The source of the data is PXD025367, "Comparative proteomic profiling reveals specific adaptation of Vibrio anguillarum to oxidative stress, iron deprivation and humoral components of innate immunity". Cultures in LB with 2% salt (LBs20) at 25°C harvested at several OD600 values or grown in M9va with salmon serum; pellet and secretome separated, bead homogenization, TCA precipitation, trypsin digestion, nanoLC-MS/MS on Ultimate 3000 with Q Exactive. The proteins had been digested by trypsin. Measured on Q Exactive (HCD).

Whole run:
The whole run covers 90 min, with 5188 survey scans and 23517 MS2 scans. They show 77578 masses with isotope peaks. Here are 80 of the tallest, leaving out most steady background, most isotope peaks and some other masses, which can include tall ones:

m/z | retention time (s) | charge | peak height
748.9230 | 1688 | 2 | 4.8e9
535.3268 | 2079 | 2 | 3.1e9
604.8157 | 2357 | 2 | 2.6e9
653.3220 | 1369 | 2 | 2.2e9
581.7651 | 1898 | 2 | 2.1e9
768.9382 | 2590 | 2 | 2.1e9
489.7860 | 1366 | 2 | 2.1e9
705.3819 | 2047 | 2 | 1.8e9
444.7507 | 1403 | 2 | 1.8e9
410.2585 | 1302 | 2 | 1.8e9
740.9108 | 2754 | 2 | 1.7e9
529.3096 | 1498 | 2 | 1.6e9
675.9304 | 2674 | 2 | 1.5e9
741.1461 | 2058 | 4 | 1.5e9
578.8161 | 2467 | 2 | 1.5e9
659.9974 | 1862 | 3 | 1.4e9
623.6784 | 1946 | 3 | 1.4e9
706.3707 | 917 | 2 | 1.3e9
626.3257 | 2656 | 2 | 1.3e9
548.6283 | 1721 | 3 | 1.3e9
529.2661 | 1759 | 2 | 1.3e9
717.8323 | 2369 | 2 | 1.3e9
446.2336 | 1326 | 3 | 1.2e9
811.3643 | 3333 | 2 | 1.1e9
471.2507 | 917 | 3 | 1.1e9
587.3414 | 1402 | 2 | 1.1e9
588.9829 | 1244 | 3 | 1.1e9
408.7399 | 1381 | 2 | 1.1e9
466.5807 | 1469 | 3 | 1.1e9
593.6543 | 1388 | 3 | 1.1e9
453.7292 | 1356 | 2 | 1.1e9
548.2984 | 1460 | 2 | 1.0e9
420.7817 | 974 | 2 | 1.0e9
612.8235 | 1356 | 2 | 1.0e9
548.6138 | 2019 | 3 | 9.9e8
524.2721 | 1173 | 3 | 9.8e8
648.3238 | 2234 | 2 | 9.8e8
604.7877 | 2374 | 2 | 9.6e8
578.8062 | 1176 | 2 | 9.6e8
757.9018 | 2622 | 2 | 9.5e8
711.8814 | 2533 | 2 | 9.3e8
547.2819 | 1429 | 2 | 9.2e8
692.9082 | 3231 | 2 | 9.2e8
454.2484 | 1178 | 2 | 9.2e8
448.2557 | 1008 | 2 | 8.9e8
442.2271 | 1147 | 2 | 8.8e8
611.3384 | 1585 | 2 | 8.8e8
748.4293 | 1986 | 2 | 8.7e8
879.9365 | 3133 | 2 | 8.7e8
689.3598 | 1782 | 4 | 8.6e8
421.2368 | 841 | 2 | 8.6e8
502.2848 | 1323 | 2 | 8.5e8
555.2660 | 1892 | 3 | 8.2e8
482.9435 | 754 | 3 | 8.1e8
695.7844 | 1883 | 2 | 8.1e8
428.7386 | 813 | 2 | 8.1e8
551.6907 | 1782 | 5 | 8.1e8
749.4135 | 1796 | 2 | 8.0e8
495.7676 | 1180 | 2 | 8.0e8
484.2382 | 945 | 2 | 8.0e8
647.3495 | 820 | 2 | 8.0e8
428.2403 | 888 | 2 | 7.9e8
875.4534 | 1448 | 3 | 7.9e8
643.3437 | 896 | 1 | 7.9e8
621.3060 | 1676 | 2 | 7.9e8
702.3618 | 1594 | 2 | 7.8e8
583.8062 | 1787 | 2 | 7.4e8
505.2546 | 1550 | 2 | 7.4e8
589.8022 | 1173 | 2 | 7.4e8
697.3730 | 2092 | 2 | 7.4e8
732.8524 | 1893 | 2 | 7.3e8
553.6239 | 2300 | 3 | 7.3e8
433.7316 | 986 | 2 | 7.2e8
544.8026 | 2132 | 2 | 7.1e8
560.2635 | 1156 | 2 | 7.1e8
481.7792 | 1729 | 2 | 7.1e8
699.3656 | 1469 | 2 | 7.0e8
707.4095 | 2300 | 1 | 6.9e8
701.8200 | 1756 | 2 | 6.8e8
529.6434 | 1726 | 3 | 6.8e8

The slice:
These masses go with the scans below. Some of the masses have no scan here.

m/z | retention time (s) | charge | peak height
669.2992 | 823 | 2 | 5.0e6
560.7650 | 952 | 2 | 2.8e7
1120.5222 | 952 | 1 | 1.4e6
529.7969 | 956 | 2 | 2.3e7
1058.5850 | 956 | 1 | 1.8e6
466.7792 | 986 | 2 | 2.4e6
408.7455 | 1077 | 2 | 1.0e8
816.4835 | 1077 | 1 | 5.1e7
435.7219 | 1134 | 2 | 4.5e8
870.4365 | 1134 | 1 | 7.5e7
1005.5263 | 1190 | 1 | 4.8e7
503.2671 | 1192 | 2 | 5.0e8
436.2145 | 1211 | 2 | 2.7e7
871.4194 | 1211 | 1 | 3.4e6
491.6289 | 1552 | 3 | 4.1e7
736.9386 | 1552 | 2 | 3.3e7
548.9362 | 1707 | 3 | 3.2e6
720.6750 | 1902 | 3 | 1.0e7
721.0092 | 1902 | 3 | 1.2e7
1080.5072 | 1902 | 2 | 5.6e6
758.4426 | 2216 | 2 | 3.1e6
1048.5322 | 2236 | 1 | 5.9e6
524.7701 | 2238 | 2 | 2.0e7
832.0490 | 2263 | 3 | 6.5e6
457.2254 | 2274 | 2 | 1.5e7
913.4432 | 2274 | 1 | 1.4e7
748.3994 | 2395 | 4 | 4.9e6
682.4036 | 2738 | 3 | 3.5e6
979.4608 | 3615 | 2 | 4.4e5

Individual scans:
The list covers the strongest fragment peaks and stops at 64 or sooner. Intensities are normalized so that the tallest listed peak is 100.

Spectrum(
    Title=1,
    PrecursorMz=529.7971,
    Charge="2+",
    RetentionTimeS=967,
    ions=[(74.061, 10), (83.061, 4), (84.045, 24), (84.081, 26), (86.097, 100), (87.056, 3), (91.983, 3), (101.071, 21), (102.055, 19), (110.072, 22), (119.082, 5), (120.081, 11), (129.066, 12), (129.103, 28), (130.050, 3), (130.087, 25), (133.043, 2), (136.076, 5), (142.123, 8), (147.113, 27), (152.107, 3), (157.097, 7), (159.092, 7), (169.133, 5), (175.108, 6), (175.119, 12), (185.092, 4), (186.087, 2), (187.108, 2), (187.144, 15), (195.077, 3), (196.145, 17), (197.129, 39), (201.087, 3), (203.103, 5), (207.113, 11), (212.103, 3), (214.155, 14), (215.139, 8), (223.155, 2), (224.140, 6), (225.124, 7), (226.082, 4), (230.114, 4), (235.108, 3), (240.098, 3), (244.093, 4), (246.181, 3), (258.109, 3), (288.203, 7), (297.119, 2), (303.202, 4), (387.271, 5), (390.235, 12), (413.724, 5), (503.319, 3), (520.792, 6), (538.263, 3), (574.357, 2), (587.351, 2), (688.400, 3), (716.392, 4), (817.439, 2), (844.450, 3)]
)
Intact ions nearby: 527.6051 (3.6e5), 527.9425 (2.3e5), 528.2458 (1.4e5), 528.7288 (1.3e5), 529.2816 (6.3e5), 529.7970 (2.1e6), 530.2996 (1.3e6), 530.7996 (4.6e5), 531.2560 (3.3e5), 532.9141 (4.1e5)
Top hit: QIENAISGVK 99%
Ions assigned:
Imm-L/I	86.097
y1-H2O	129.103
y1	147.113
Imm-K-NH3	84.081
y1-NH3	130.087
Imm-E-H2O	84.045
a1	101.071
Imm-E	102.055
a2	214.155
y4	390.235
b2-NH3	225.124
b2-H2O	224.140
precursor-H2O^2	520.792
y3	303.202
y5	503.319
Imm-N	87.056
y7	688.400
b5-H2O	538.263
y2	246.181
y6	574.357
y8	817.439
Another precursor seems to contribute: ITQEAEVLR [z=2] - y1 175.119, b2 215.139, y2 288.203, y3 387.271, y5 587.351, y6 716.392, y7 844.450

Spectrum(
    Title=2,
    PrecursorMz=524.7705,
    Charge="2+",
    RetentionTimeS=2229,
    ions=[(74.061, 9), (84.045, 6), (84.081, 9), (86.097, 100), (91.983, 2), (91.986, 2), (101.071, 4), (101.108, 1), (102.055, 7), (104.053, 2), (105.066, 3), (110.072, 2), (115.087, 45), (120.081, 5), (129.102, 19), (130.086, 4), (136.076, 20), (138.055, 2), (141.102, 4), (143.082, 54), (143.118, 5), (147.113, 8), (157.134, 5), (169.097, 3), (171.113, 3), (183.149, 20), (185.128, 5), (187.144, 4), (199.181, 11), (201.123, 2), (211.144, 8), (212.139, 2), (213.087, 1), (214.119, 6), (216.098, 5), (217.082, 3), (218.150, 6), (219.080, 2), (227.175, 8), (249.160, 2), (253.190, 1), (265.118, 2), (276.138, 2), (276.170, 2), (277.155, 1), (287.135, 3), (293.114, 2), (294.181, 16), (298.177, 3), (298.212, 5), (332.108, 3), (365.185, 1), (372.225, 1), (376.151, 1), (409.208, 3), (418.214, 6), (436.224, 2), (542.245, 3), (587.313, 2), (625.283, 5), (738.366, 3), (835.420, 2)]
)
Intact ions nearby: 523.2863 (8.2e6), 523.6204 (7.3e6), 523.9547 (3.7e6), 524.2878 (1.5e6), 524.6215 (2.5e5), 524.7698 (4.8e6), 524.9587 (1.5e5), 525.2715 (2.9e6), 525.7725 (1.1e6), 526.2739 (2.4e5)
Top hit: [Carbamyl]-VAPLSEDFK 90%
Ions assigned:
Imm-L/I	86.097
b1	143.082
a1	115.087
int. PL-CO	183.149
y1-H2O	129.102
y2	294.181
Imm-K-NH3	84.081
int. PL	211.144
y1	147.113
Imm-E	102.055
Imm-E-H2O	84.045
y7^2	418.214
b2	214.119
y5	625.283
Imm-F	120.081
int. AP-CO	141.102
y1-NH3	130.086
int. SED	332.108
int. AP	169.097
int. SE	217.082
int. PLS	298.177
y6	738.366
y3	409.208
int. PLSED	542.245
int. LS	201.123
y7	835.420
y2-H2O	276.170
Imm-K	101.108
y2-NH3	277.155

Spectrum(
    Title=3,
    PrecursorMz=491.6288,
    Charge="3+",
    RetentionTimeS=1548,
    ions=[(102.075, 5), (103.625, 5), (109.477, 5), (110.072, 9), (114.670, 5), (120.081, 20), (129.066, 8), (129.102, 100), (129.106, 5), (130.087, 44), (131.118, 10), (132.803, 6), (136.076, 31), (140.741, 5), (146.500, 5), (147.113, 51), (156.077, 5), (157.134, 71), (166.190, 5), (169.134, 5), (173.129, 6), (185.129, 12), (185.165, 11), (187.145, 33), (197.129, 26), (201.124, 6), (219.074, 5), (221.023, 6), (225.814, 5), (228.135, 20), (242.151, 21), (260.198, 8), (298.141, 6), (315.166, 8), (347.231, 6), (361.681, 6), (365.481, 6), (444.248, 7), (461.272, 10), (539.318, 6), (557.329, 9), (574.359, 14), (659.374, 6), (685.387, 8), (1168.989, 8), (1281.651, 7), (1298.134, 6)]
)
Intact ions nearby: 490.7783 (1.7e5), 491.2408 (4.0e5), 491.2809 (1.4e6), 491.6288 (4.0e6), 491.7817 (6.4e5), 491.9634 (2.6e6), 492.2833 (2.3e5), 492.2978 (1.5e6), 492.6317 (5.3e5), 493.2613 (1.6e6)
Top hit: KLDSITLQINSLK 99%
Ions assigned:
y1-H2O	129.102
y1	147.113
y1-NH3	130.087
y5	574.359
y4	461.272
b5	557.329
y2	260.198
int. INS	315.166
y6-NH3	685.387
b4	444.248
y3	347.231
b5-H2O	539.318

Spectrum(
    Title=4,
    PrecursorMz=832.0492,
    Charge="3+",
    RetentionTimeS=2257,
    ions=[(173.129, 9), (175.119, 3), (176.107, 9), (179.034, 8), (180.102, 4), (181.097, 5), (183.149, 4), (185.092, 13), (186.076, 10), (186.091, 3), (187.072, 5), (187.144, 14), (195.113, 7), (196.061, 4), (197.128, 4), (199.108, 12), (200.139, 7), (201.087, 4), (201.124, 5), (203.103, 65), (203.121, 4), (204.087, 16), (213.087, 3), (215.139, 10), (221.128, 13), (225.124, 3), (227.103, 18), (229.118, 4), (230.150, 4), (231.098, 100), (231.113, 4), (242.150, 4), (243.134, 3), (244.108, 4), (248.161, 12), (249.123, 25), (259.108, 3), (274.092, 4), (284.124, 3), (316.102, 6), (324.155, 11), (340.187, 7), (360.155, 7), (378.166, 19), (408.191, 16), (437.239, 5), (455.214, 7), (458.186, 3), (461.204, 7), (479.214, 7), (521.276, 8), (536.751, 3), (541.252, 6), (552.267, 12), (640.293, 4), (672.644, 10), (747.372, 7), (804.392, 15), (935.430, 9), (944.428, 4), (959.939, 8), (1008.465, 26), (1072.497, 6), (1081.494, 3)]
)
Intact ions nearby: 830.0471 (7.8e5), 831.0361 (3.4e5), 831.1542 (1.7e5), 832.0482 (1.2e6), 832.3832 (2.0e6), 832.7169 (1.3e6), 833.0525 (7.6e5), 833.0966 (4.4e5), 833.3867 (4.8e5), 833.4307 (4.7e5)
Top hit: TEFTPPELDASSFHMGPELC[Carbamidomethyl]TK 99%
Ions assigned:
b2	231.098
a2	203.103
y18^2	1008.465
int. FT	249.123
b3	378.166
int. PE	227.103
y3	408.191
y7	804.392
int. FT-CO	221.128
int. PPELD	552.267
int. TP	199.108
y2	248.161
int. PPE	324.155
int. EL-CO	215.139
y8	935.430
y4	521.276
y17^2	959.939
b3-H2O	360.155
int. PELD	455.214
int. PP	195.113
y6	747.372
b4-H2O	461.204
b4	479.214
int. PEL	340.187
y9	1072.497
int. PPEL	437.239
int. TP-H2O	181.097
int. DA	187.072
int. LD-CO	201.124
int. FT-H2O	231.113
int. LD	229.118
y2-H2O	230.150
b2-H2O	213.087
int. EL-H2O	225.124
int. GPE	284.124
y9^2	536.751
int. EL	243.134

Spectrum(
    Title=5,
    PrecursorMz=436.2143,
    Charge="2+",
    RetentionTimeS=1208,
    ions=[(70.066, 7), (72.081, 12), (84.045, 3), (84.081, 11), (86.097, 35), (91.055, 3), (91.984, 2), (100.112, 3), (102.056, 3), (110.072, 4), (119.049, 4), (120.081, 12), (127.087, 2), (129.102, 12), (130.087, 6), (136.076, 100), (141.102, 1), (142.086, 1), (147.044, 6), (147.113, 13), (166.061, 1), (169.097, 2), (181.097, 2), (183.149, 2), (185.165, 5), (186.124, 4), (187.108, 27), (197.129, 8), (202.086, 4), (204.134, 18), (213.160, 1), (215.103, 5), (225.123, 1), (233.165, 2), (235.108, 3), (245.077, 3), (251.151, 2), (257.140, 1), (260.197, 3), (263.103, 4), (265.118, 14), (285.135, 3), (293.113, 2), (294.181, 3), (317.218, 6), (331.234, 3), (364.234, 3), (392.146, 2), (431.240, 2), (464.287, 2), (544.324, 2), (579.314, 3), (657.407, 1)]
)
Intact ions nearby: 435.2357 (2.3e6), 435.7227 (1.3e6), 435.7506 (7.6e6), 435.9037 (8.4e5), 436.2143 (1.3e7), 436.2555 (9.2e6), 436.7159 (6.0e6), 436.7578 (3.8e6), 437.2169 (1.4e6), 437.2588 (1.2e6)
Top hit: YQ[Deamidated]DFLGK 99%
Ions assigned:
Imm-Y	136.076
Imm-L/I	86.097
y2-NH3	187.108
y2	204.134
a2	265.118
y1	147.113
y1-H2O	129.102
Imm-F	120.081
Imm-K-NH3	84.081
y1-NH3	130.087
y3	317.218
int. DF	263.103
y2-H2O	186.124
int. DF-CO	235.108
int. Q[Deamidated]D	245.077
y5	579.314
int. Q[Deamidated]DF	392.146
b2	293.113
y4	464.287

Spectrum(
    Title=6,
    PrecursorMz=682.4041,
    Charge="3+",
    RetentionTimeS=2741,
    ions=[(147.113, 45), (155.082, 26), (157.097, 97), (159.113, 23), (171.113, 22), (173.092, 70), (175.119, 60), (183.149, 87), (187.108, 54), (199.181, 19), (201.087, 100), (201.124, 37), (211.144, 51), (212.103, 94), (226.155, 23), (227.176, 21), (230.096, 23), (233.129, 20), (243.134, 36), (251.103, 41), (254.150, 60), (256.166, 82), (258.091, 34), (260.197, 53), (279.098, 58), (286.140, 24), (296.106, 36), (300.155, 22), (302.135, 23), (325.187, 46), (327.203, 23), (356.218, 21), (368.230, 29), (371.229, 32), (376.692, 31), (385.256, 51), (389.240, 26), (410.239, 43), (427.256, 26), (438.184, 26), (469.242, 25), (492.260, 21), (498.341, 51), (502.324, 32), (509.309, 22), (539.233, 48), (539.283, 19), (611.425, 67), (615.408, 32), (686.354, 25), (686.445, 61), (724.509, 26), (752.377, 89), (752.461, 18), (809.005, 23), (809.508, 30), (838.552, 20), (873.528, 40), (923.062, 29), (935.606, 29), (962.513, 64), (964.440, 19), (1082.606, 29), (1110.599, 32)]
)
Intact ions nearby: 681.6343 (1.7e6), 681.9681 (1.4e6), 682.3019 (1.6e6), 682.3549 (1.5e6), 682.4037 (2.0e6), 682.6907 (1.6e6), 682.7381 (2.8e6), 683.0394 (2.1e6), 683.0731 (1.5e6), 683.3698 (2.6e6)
Top hit: AEVELCRPLVPNILIPIR 50% / AEVELCRPLVPNIIIPIR 50%
Ions assigned (best match):
b2	201.087
a2	173.092
y5	611.425
y1	175.119
y4	498.341
y3	385.256
int. PNI	325.187
y15^2	873.528
b10	1110.599
y14^2 iso1	809.508
y8	935.606
y16^2	923.062
a10	1082.606
y3-NH3	368.230
y6	724.509
y14^2	809.005
b3	300.155
y7	838.552
y13^2	752.461

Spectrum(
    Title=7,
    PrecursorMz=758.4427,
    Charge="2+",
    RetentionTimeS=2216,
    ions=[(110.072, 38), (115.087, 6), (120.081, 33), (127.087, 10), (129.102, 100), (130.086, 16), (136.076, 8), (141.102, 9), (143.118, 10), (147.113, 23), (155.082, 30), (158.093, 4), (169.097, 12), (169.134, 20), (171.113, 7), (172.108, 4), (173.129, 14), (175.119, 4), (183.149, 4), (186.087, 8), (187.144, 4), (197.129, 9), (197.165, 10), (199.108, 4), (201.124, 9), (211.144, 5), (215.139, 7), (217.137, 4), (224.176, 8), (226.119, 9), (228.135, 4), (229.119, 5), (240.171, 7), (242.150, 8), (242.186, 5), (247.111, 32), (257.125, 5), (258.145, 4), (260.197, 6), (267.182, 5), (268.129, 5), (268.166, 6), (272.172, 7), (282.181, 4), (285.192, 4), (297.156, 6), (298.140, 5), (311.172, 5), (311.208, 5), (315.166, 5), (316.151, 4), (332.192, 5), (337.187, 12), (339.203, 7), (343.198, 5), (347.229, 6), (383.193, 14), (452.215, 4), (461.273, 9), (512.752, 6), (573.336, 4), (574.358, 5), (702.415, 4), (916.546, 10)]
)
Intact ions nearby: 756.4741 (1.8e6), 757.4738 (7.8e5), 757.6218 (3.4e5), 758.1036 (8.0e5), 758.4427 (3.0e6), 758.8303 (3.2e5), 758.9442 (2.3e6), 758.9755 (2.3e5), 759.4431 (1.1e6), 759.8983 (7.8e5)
Against scan 3, the neutral mass is about 43.01 Da heavier. Recurring here: that scan's y1, y2, y3, y4 and y5.
Top hit: [Carbamyl]-KLDSITLQINSLK 90%
Ions assigned:
y1-H2O	129.102
y1	147.113
y1-NH3	130.086
b3-NH3	383.193
y8	916.546
y4	461.273
y3	347.229
y2	260.197
b2-NH3	268.166
y5	574.358
y2-H2O	242.186
b2-H2O	267.182
y6-NH3^2	343.198
y6	702.415
b1	172.108
b2	285.192

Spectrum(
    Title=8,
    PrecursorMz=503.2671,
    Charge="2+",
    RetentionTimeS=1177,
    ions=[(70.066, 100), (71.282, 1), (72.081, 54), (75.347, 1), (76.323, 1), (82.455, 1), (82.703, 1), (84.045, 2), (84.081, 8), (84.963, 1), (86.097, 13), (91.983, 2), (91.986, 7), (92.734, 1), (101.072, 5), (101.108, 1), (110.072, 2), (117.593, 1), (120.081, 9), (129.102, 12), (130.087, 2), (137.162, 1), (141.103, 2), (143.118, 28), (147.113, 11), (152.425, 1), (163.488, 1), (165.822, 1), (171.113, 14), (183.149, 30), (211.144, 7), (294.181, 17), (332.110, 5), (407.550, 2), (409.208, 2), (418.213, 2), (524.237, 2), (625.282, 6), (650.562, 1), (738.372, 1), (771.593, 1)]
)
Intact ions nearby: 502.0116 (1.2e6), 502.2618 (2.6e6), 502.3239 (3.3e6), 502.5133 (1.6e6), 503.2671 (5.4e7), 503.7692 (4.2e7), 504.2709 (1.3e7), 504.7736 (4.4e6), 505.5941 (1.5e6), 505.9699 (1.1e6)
Against scan 2, this peptide measures about 43.01 Da lighter. The peaks in common include that scan's y1, y2, y3, y5, y6 and y7^2. Shifted by that mass: scan 2's b2 to 171.113.
Top hit: VAPLSEDFK 99%
Ions assigned:
Imm-P	70.066
Imm-V	72.081
int. PL-CO	183.149
a2	143.118
y2	294.181
b2	171.113
Imm-L/I	86.097
y1-H2O	129.102
y1	147.113
Imm-F	120.081
Imm-K-NH3	84.081
int. PL	211.144
y5	625.282
int. SED	332.110
y1-NH3	130.087
y3	409.208
y7^2	418.213
Imm-E-H2O	84.045
y6	738.372
Imm-K	101.108

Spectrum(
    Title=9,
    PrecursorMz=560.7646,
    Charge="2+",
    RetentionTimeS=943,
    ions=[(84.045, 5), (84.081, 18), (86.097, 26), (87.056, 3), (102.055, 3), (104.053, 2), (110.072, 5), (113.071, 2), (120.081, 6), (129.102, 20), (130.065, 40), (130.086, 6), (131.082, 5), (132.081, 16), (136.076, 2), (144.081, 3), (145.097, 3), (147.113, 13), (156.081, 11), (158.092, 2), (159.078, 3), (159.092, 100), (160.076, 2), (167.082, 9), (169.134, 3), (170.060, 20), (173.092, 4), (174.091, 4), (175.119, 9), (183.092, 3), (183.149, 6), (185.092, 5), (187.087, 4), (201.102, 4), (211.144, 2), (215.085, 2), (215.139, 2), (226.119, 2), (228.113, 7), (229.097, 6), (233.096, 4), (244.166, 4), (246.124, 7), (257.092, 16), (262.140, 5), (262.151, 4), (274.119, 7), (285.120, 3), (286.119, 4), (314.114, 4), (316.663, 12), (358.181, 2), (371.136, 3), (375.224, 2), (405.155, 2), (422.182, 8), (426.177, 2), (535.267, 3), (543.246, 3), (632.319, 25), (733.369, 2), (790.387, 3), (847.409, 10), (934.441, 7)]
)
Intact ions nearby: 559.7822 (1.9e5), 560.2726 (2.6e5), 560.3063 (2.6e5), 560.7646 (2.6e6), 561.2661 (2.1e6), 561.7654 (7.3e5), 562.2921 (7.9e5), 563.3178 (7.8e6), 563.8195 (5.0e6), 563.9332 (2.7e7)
Top hit: WSGGTPIC[Carbamidomethyl]SR 99%
Ions assigned:
Imm-W	159.092
Imm-L/I	86.097
y5	632.319
y5^2	316.663
y8	847.409
y1	175.119
y3	422.182
b2	274.119
a2	246.124
y9	934.441
int. PI-CO	183.149
int. GT-CO	131.082
y2	262.151
int. GT	159.078
y4	535.267
y7	790.387
y3-NH3	405.155
int. PI	211.144
y1-NH3	158.092
y6-H2O^2	358.181
y6	733.369

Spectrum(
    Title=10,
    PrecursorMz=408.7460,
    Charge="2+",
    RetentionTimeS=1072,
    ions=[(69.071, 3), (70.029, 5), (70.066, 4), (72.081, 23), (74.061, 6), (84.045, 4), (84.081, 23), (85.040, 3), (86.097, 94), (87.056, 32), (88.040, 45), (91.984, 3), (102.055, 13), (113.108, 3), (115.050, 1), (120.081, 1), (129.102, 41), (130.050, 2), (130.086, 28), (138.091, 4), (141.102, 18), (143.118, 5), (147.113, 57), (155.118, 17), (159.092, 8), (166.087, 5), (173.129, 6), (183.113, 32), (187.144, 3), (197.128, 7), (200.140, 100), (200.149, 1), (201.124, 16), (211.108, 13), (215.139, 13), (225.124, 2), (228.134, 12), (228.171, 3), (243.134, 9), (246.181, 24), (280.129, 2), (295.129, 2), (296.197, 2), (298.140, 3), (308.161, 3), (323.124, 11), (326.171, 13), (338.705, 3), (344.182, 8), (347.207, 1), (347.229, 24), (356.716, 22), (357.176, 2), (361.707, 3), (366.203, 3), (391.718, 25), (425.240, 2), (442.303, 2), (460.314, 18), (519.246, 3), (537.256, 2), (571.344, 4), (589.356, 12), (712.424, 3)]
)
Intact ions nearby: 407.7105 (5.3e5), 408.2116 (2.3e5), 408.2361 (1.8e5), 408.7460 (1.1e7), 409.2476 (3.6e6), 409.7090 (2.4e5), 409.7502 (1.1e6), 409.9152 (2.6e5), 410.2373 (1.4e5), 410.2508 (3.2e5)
Top hit: NLEITVK 98%
Ions assigned:
a2	200.140
Imm-L/I	86.097
y1	147.113
y1-H2O	129.102
a1	87.056
int. TV-H2O	183.113
y1-NH3	130.086
y2	246.181
y3	347.229
Imm-V	72.081
Imm-K-NH3	84.081
y4	460.314
int. TV	201.124
Imm-E	102.055
int. EIT-H2O	326.171
int. IT	215.139
b2-NH3	211.108
b2	228.134
y5	589.356
int. LE	243.134
int. EIT	344.182
int. IT-H2O	197.128
Imm-T	74.061
int. TV-CO	173.129
Imm-E-H2O	84.045
y5-H2O	571.344
y2-H2O	228.171
int. IT-CO	187.144
int. LE-H2O	225.124
y4-H2O	442.303
b3	357.176

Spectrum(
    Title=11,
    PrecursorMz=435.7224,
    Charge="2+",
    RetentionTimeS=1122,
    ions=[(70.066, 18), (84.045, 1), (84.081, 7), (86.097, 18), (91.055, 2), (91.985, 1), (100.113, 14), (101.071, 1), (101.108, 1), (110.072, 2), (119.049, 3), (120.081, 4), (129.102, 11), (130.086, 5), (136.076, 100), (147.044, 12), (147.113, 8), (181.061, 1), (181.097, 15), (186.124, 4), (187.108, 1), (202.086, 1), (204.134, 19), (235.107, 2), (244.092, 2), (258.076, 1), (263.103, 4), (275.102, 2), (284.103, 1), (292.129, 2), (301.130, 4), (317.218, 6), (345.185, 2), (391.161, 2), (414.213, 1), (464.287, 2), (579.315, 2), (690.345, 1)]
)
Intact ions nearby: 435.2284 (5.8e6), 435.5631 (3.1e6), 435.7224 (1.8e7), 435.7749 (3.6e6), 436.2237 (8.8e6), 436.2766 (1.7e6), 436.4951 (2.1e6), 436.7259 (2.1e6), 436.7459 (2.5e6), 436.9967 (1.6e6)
Compared with scan 5, the neutral mass is about 0.98 Da lighter. Shared peaks include scan 5's y1, y2, y3, y4 and y5. Shifted by that mass: scan 5's b2 to 292.129.
Top hit: YQDFLGK 99%
Ions assigned:
Imm-Y	136.076
y2	204.134
Imm-L/I	86.097
y1-H2O	129.102
y1	147.113
Imm-K-NH3	84.081
y3	317.218
y1-NH3	130.086
int. DF	263.103
y2-H2O	186.124
Imm-F	120.081
b2	292.129
y6-H2O^2	345.185
y4	464.287
int. QDF	391.161
int. DF-CO	235.107
int. QD	244.092
b2-NH3	275.102
y5	579.315
Imm-Q-NH3	84.045
y6-NH3	690.345
Imm-Q	101.071
y2-NH3	187.108
Imm-K	101.108

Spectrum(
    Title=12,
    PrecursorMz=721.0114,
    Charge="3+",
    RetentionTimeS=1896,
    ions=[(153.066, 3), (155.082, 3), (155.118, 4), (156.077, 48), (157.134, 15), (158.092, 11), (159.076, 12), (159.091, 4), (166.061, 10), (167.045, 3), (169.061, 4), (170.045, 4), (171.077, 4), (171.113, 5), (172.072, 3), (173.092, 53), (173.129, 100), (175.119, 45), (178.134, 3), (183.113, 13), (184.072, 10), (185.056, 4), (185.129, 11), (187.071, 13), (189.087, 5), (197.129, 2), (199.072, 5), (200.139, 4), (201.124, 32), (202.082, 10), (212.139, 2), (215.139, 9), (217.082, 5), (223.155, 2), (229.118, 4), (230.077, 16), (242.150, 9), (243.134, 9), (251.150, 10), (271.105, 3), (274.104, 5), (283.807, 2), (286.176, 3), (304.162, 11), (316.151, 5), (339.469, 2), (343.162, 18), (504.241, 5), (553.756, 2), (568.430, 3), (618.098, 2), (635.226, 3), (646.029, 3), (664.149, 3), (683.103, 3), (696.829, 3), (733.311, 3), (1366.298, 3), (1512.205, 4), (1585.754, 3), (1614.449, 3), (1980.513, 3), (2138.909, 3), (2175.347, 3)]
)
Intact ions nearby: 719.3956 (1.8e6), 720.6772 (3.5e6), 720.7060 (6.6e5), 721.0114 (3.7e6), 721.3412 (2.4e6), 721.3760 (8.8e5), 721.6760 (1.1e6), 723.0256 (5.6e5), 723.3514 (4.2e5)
Top hit: NDLALQVASEGESLNDAEER isolated at M+1 50%
Ions assigned:
y1	175.119
b3	343.162
b2	230.077
y2	304.162
y1-NH3	158.092
a2	202.082
y4	504.241
y6	733.311

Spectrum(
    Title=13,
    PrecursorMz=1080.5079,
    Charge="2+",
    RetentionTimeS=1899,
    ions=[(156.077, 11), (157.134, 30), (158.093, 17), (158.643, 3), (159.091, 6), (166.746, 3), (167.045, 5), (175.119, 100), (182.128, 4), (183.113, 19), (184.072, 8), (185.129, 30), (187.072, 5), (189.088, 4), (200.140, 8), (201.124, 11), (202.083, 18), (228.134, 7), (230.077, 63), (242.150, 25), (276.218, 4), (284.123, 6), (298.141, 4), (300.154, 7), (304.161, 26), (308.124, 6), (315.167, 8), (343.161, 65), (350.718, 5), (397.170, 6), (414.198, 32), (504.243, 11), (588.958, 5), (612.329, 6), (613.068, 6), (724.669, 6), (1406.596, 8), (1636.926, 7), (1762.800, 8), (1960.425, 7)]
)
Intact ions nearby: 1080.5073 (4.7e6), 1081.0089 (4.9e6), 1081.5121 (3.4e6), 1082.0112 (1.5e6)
Top hit: NDLALQVASEGESLNDAEER 90%
Ions assigned:
y1	175.119
b3	343.161
b2	230.077
b4	414.198
int. LA-CO	157.134
int. LA	185.129
y2	304.161
int. LQ	242.150
int. SL-H2O	183.113
a2	202.083
y1-NH3	158.093
int. SL	201.124
y4	504.243
int. QV-CO	200.140
a3	315.167
y13	1406.596
int. QV	228.134
int. DLA	300.154
b4-NH3	397.170
int. EG	187.072

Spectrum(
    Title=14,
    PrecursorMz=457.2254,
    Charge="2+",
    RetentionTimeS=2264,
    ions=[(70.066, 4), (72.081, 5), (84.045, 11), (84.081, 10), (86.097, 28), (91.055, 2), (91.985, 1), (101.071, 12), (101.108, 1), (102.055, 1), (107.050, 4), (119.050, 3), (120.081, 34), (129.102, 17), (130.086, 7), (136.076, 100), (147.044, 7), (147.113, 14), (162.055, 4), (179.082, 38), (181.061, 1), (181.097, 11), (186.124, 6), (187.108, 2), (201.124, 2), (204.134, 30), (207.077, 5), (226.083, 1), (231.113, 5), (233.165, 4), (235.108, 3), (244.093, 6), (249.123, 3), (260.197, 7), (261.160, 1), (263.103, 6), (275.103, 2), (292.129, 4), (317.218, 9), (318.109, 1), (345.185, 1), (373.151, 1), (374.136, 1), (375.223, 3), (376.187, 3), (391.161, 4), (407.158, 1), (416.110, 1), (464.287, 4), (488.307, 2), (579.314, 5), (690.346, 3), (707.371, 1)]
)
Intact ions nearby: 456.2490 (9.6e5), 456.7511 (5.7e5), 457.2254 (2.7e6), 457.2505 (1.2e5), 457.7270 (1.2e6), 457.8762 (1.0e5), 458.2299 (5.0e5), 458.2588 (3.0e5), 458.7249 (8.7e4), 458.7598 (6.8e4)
Compared with scan 11, this peptide measures about 43.01 Da heavier. Recurring here: that scan's y1, y2, y3, y4 and y5.
Top hit: [Carbamyl]-YQDFLGK 90%
Ions assigned:
Imm-Y	136.076
a1	179.082
Imm-F	120.081
y2	204.134
Imm-L/I	86.097
y1-H2O	129.102
y1	147.113
Imm-Q	101.071
Imm-Q-NH3	84.045
Imm-K-NH3	84.081
y3	317.218
y1-NH3	130.086
y2-H2O	186.124
int. QD	244.093
int. DF	263.103
b1	207.077
y5	579.314
y4	464.287
int. QDF	391.161
int. FL-CO	233.165
int. DF-CO	235.108
int. DFL	376.187
y6-NH3	690.346
y2-NH3	187.108
Imm-K	101.108
y6	707.371
y6-H2O^2	345.185
int. FL	261.160
b2-NH3	318.109

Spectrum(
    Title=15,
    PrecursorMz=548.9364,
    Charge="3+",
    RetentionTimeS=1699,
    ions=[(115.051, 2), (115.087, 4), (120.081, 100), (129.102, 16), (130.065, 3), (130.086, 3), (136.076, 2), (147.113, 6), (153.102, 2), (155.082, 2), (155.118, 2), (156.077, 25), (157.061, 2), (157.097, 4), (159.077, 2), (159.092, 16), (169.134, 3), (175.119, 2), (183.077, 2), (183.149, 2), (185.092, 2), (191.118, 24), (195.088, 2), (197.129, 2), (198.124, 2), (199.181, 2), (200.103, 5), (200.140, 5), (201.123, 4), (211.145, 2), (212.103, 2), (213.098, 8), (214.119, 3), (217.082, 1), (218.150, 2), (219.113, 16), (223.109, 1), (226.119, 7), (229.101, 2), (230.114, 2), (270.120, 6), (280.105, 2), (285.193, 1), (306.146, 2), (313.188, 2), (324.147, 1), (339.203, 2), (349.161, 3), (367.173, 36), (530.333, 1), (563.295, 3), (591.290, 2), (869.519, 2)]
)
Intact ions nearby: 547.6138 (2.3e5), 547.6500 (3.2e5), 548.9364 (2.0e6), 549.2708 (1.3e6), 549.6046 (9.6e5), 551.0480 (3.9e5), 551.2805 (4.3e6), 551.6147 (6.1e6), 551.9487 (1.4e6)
Top hit: FASPQLDHWPVPGGH 99%
Ions assigned:
Imm-F	120.081
y4	367.173
y1	156.077
a2	191.118
Imm-W	159.092
b2	219.113
y2	213.098
int. PQ	226.119
y3	270.120
int. SP-CO	157.097
int. PV-CO	169.134
y4-H2O	349.161
y6	563.295
int. AS	159.077
int. PG	155.082
int. GG	115.051
int. PQLDH	591.290
int. PV	197.129
b3	306.146
int. PQL	339.203
int. SP	185.092
y2-H2O	195.088
int. PQ-CO	198.124
int. PGG	212.103
int. HW	324.147

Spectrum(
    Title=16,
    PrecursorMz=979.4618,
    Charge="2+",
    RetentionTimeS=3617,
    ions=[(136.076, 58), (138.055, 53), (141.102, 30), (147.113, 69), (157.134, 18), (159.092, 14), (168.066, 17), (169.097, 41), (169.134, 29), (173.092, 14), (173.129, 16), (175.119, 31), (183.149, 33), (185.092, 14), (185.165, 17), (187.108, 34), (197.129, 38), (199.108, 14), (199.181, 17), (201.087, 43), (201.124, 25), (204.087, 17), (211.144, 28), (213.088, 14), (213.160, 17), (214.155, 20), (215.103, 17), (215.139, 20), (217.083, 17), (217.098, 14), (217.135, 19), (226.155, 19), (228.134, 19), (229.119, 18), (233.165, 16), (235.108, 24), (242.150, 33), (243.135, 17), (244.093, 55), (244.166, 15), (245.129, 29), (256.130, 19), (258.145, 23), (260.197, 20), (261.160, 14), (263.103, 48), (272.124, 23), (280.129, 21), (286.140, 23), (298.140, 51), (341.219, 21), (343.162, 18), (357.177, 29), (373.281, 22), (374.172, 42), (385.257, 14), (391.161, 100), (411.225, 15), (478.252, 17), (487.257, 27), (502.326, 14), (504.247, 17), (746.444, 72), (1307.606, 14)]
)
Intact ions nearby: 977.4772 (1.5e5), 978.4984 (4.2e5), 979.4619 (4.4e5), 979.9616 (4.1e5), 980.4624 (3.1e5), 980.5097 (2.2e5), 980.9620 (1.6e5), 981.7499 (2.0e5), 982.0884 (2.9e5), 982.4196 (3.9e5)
Top hit: FDQLFDDESDPFELLK 99%
Ions assigned:
b3	391.161
y6	746.444
y1	147.113
b2	263.103
int. PFE	374.172
int. DQL	357.177
int. PFEL	487.257
a2	235.108
y3	373.281
y2	260.197
b4	504.247
y4	502.326
y11	1307.606

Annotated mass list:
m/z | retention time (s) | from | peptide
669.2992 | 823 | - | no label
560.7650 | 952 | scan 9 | WSGGTPIC[Carbamidomethyl]SR
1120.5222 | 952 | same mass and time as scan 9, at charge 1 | WSGGTPIC[Carbamidomethyl]SR
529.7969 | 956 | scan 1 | QIENAISGVK
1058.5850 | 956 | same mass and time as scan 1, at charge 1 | QIENAISGVK
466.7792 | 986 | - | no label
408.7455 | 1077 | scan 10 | NLEITVK
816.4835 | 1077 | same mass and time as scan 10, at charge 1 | NLEITVK
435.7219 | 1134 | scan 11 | YQDFLGK
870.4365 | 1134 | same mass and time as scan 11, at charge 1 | YQDFLGK
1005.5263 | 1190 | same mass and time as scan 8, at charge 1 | VAPLSEDFK
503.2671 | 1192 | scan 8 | VAPLSEDFK
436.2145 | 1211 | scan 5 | YQ[Deamidated]DFLGK
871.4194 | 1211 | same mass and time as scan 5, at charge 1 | YQ[Deamidated]DFLGK
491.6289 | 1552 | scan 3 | KLDSITLQINSLK
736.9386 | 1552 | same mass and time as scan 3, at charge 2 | KLDSITLQINSLK
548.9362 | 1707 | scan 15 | FASPQLDHWPVPGGH
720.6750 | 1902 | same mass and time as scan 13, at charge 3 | NDLALQVASEGESLNDAEER
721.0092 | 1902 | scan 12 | NDLALQVASEGESLNDAEER isolated at M+1 (uncertain)
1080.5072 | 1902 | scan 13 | NDLALQVASEGESLNDAEER
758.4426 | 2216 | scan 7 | [Carbamyl]-KLDSITLQINSLK
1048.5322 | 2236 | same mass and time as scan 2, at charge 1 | [Carbamyl]-VAPLSEDFK
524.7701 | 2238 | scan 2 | [Carbamyl]-VAPLSEDFK
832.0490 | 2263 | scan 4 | TEFTPPELDASSFHMGPELC[Carbamidomethyl]TK
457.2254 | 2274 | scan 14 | [Carbamyl]-YQDFLGK
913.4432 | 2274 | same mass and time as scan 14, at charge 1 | [Carbamyl]-YQDFLGK
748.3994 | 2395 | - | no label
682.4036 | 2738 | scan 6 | AEVELCRPLVPNILIPIR (I or L uncertain)
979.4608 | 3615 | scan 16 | FDQLFDDESDPFELLK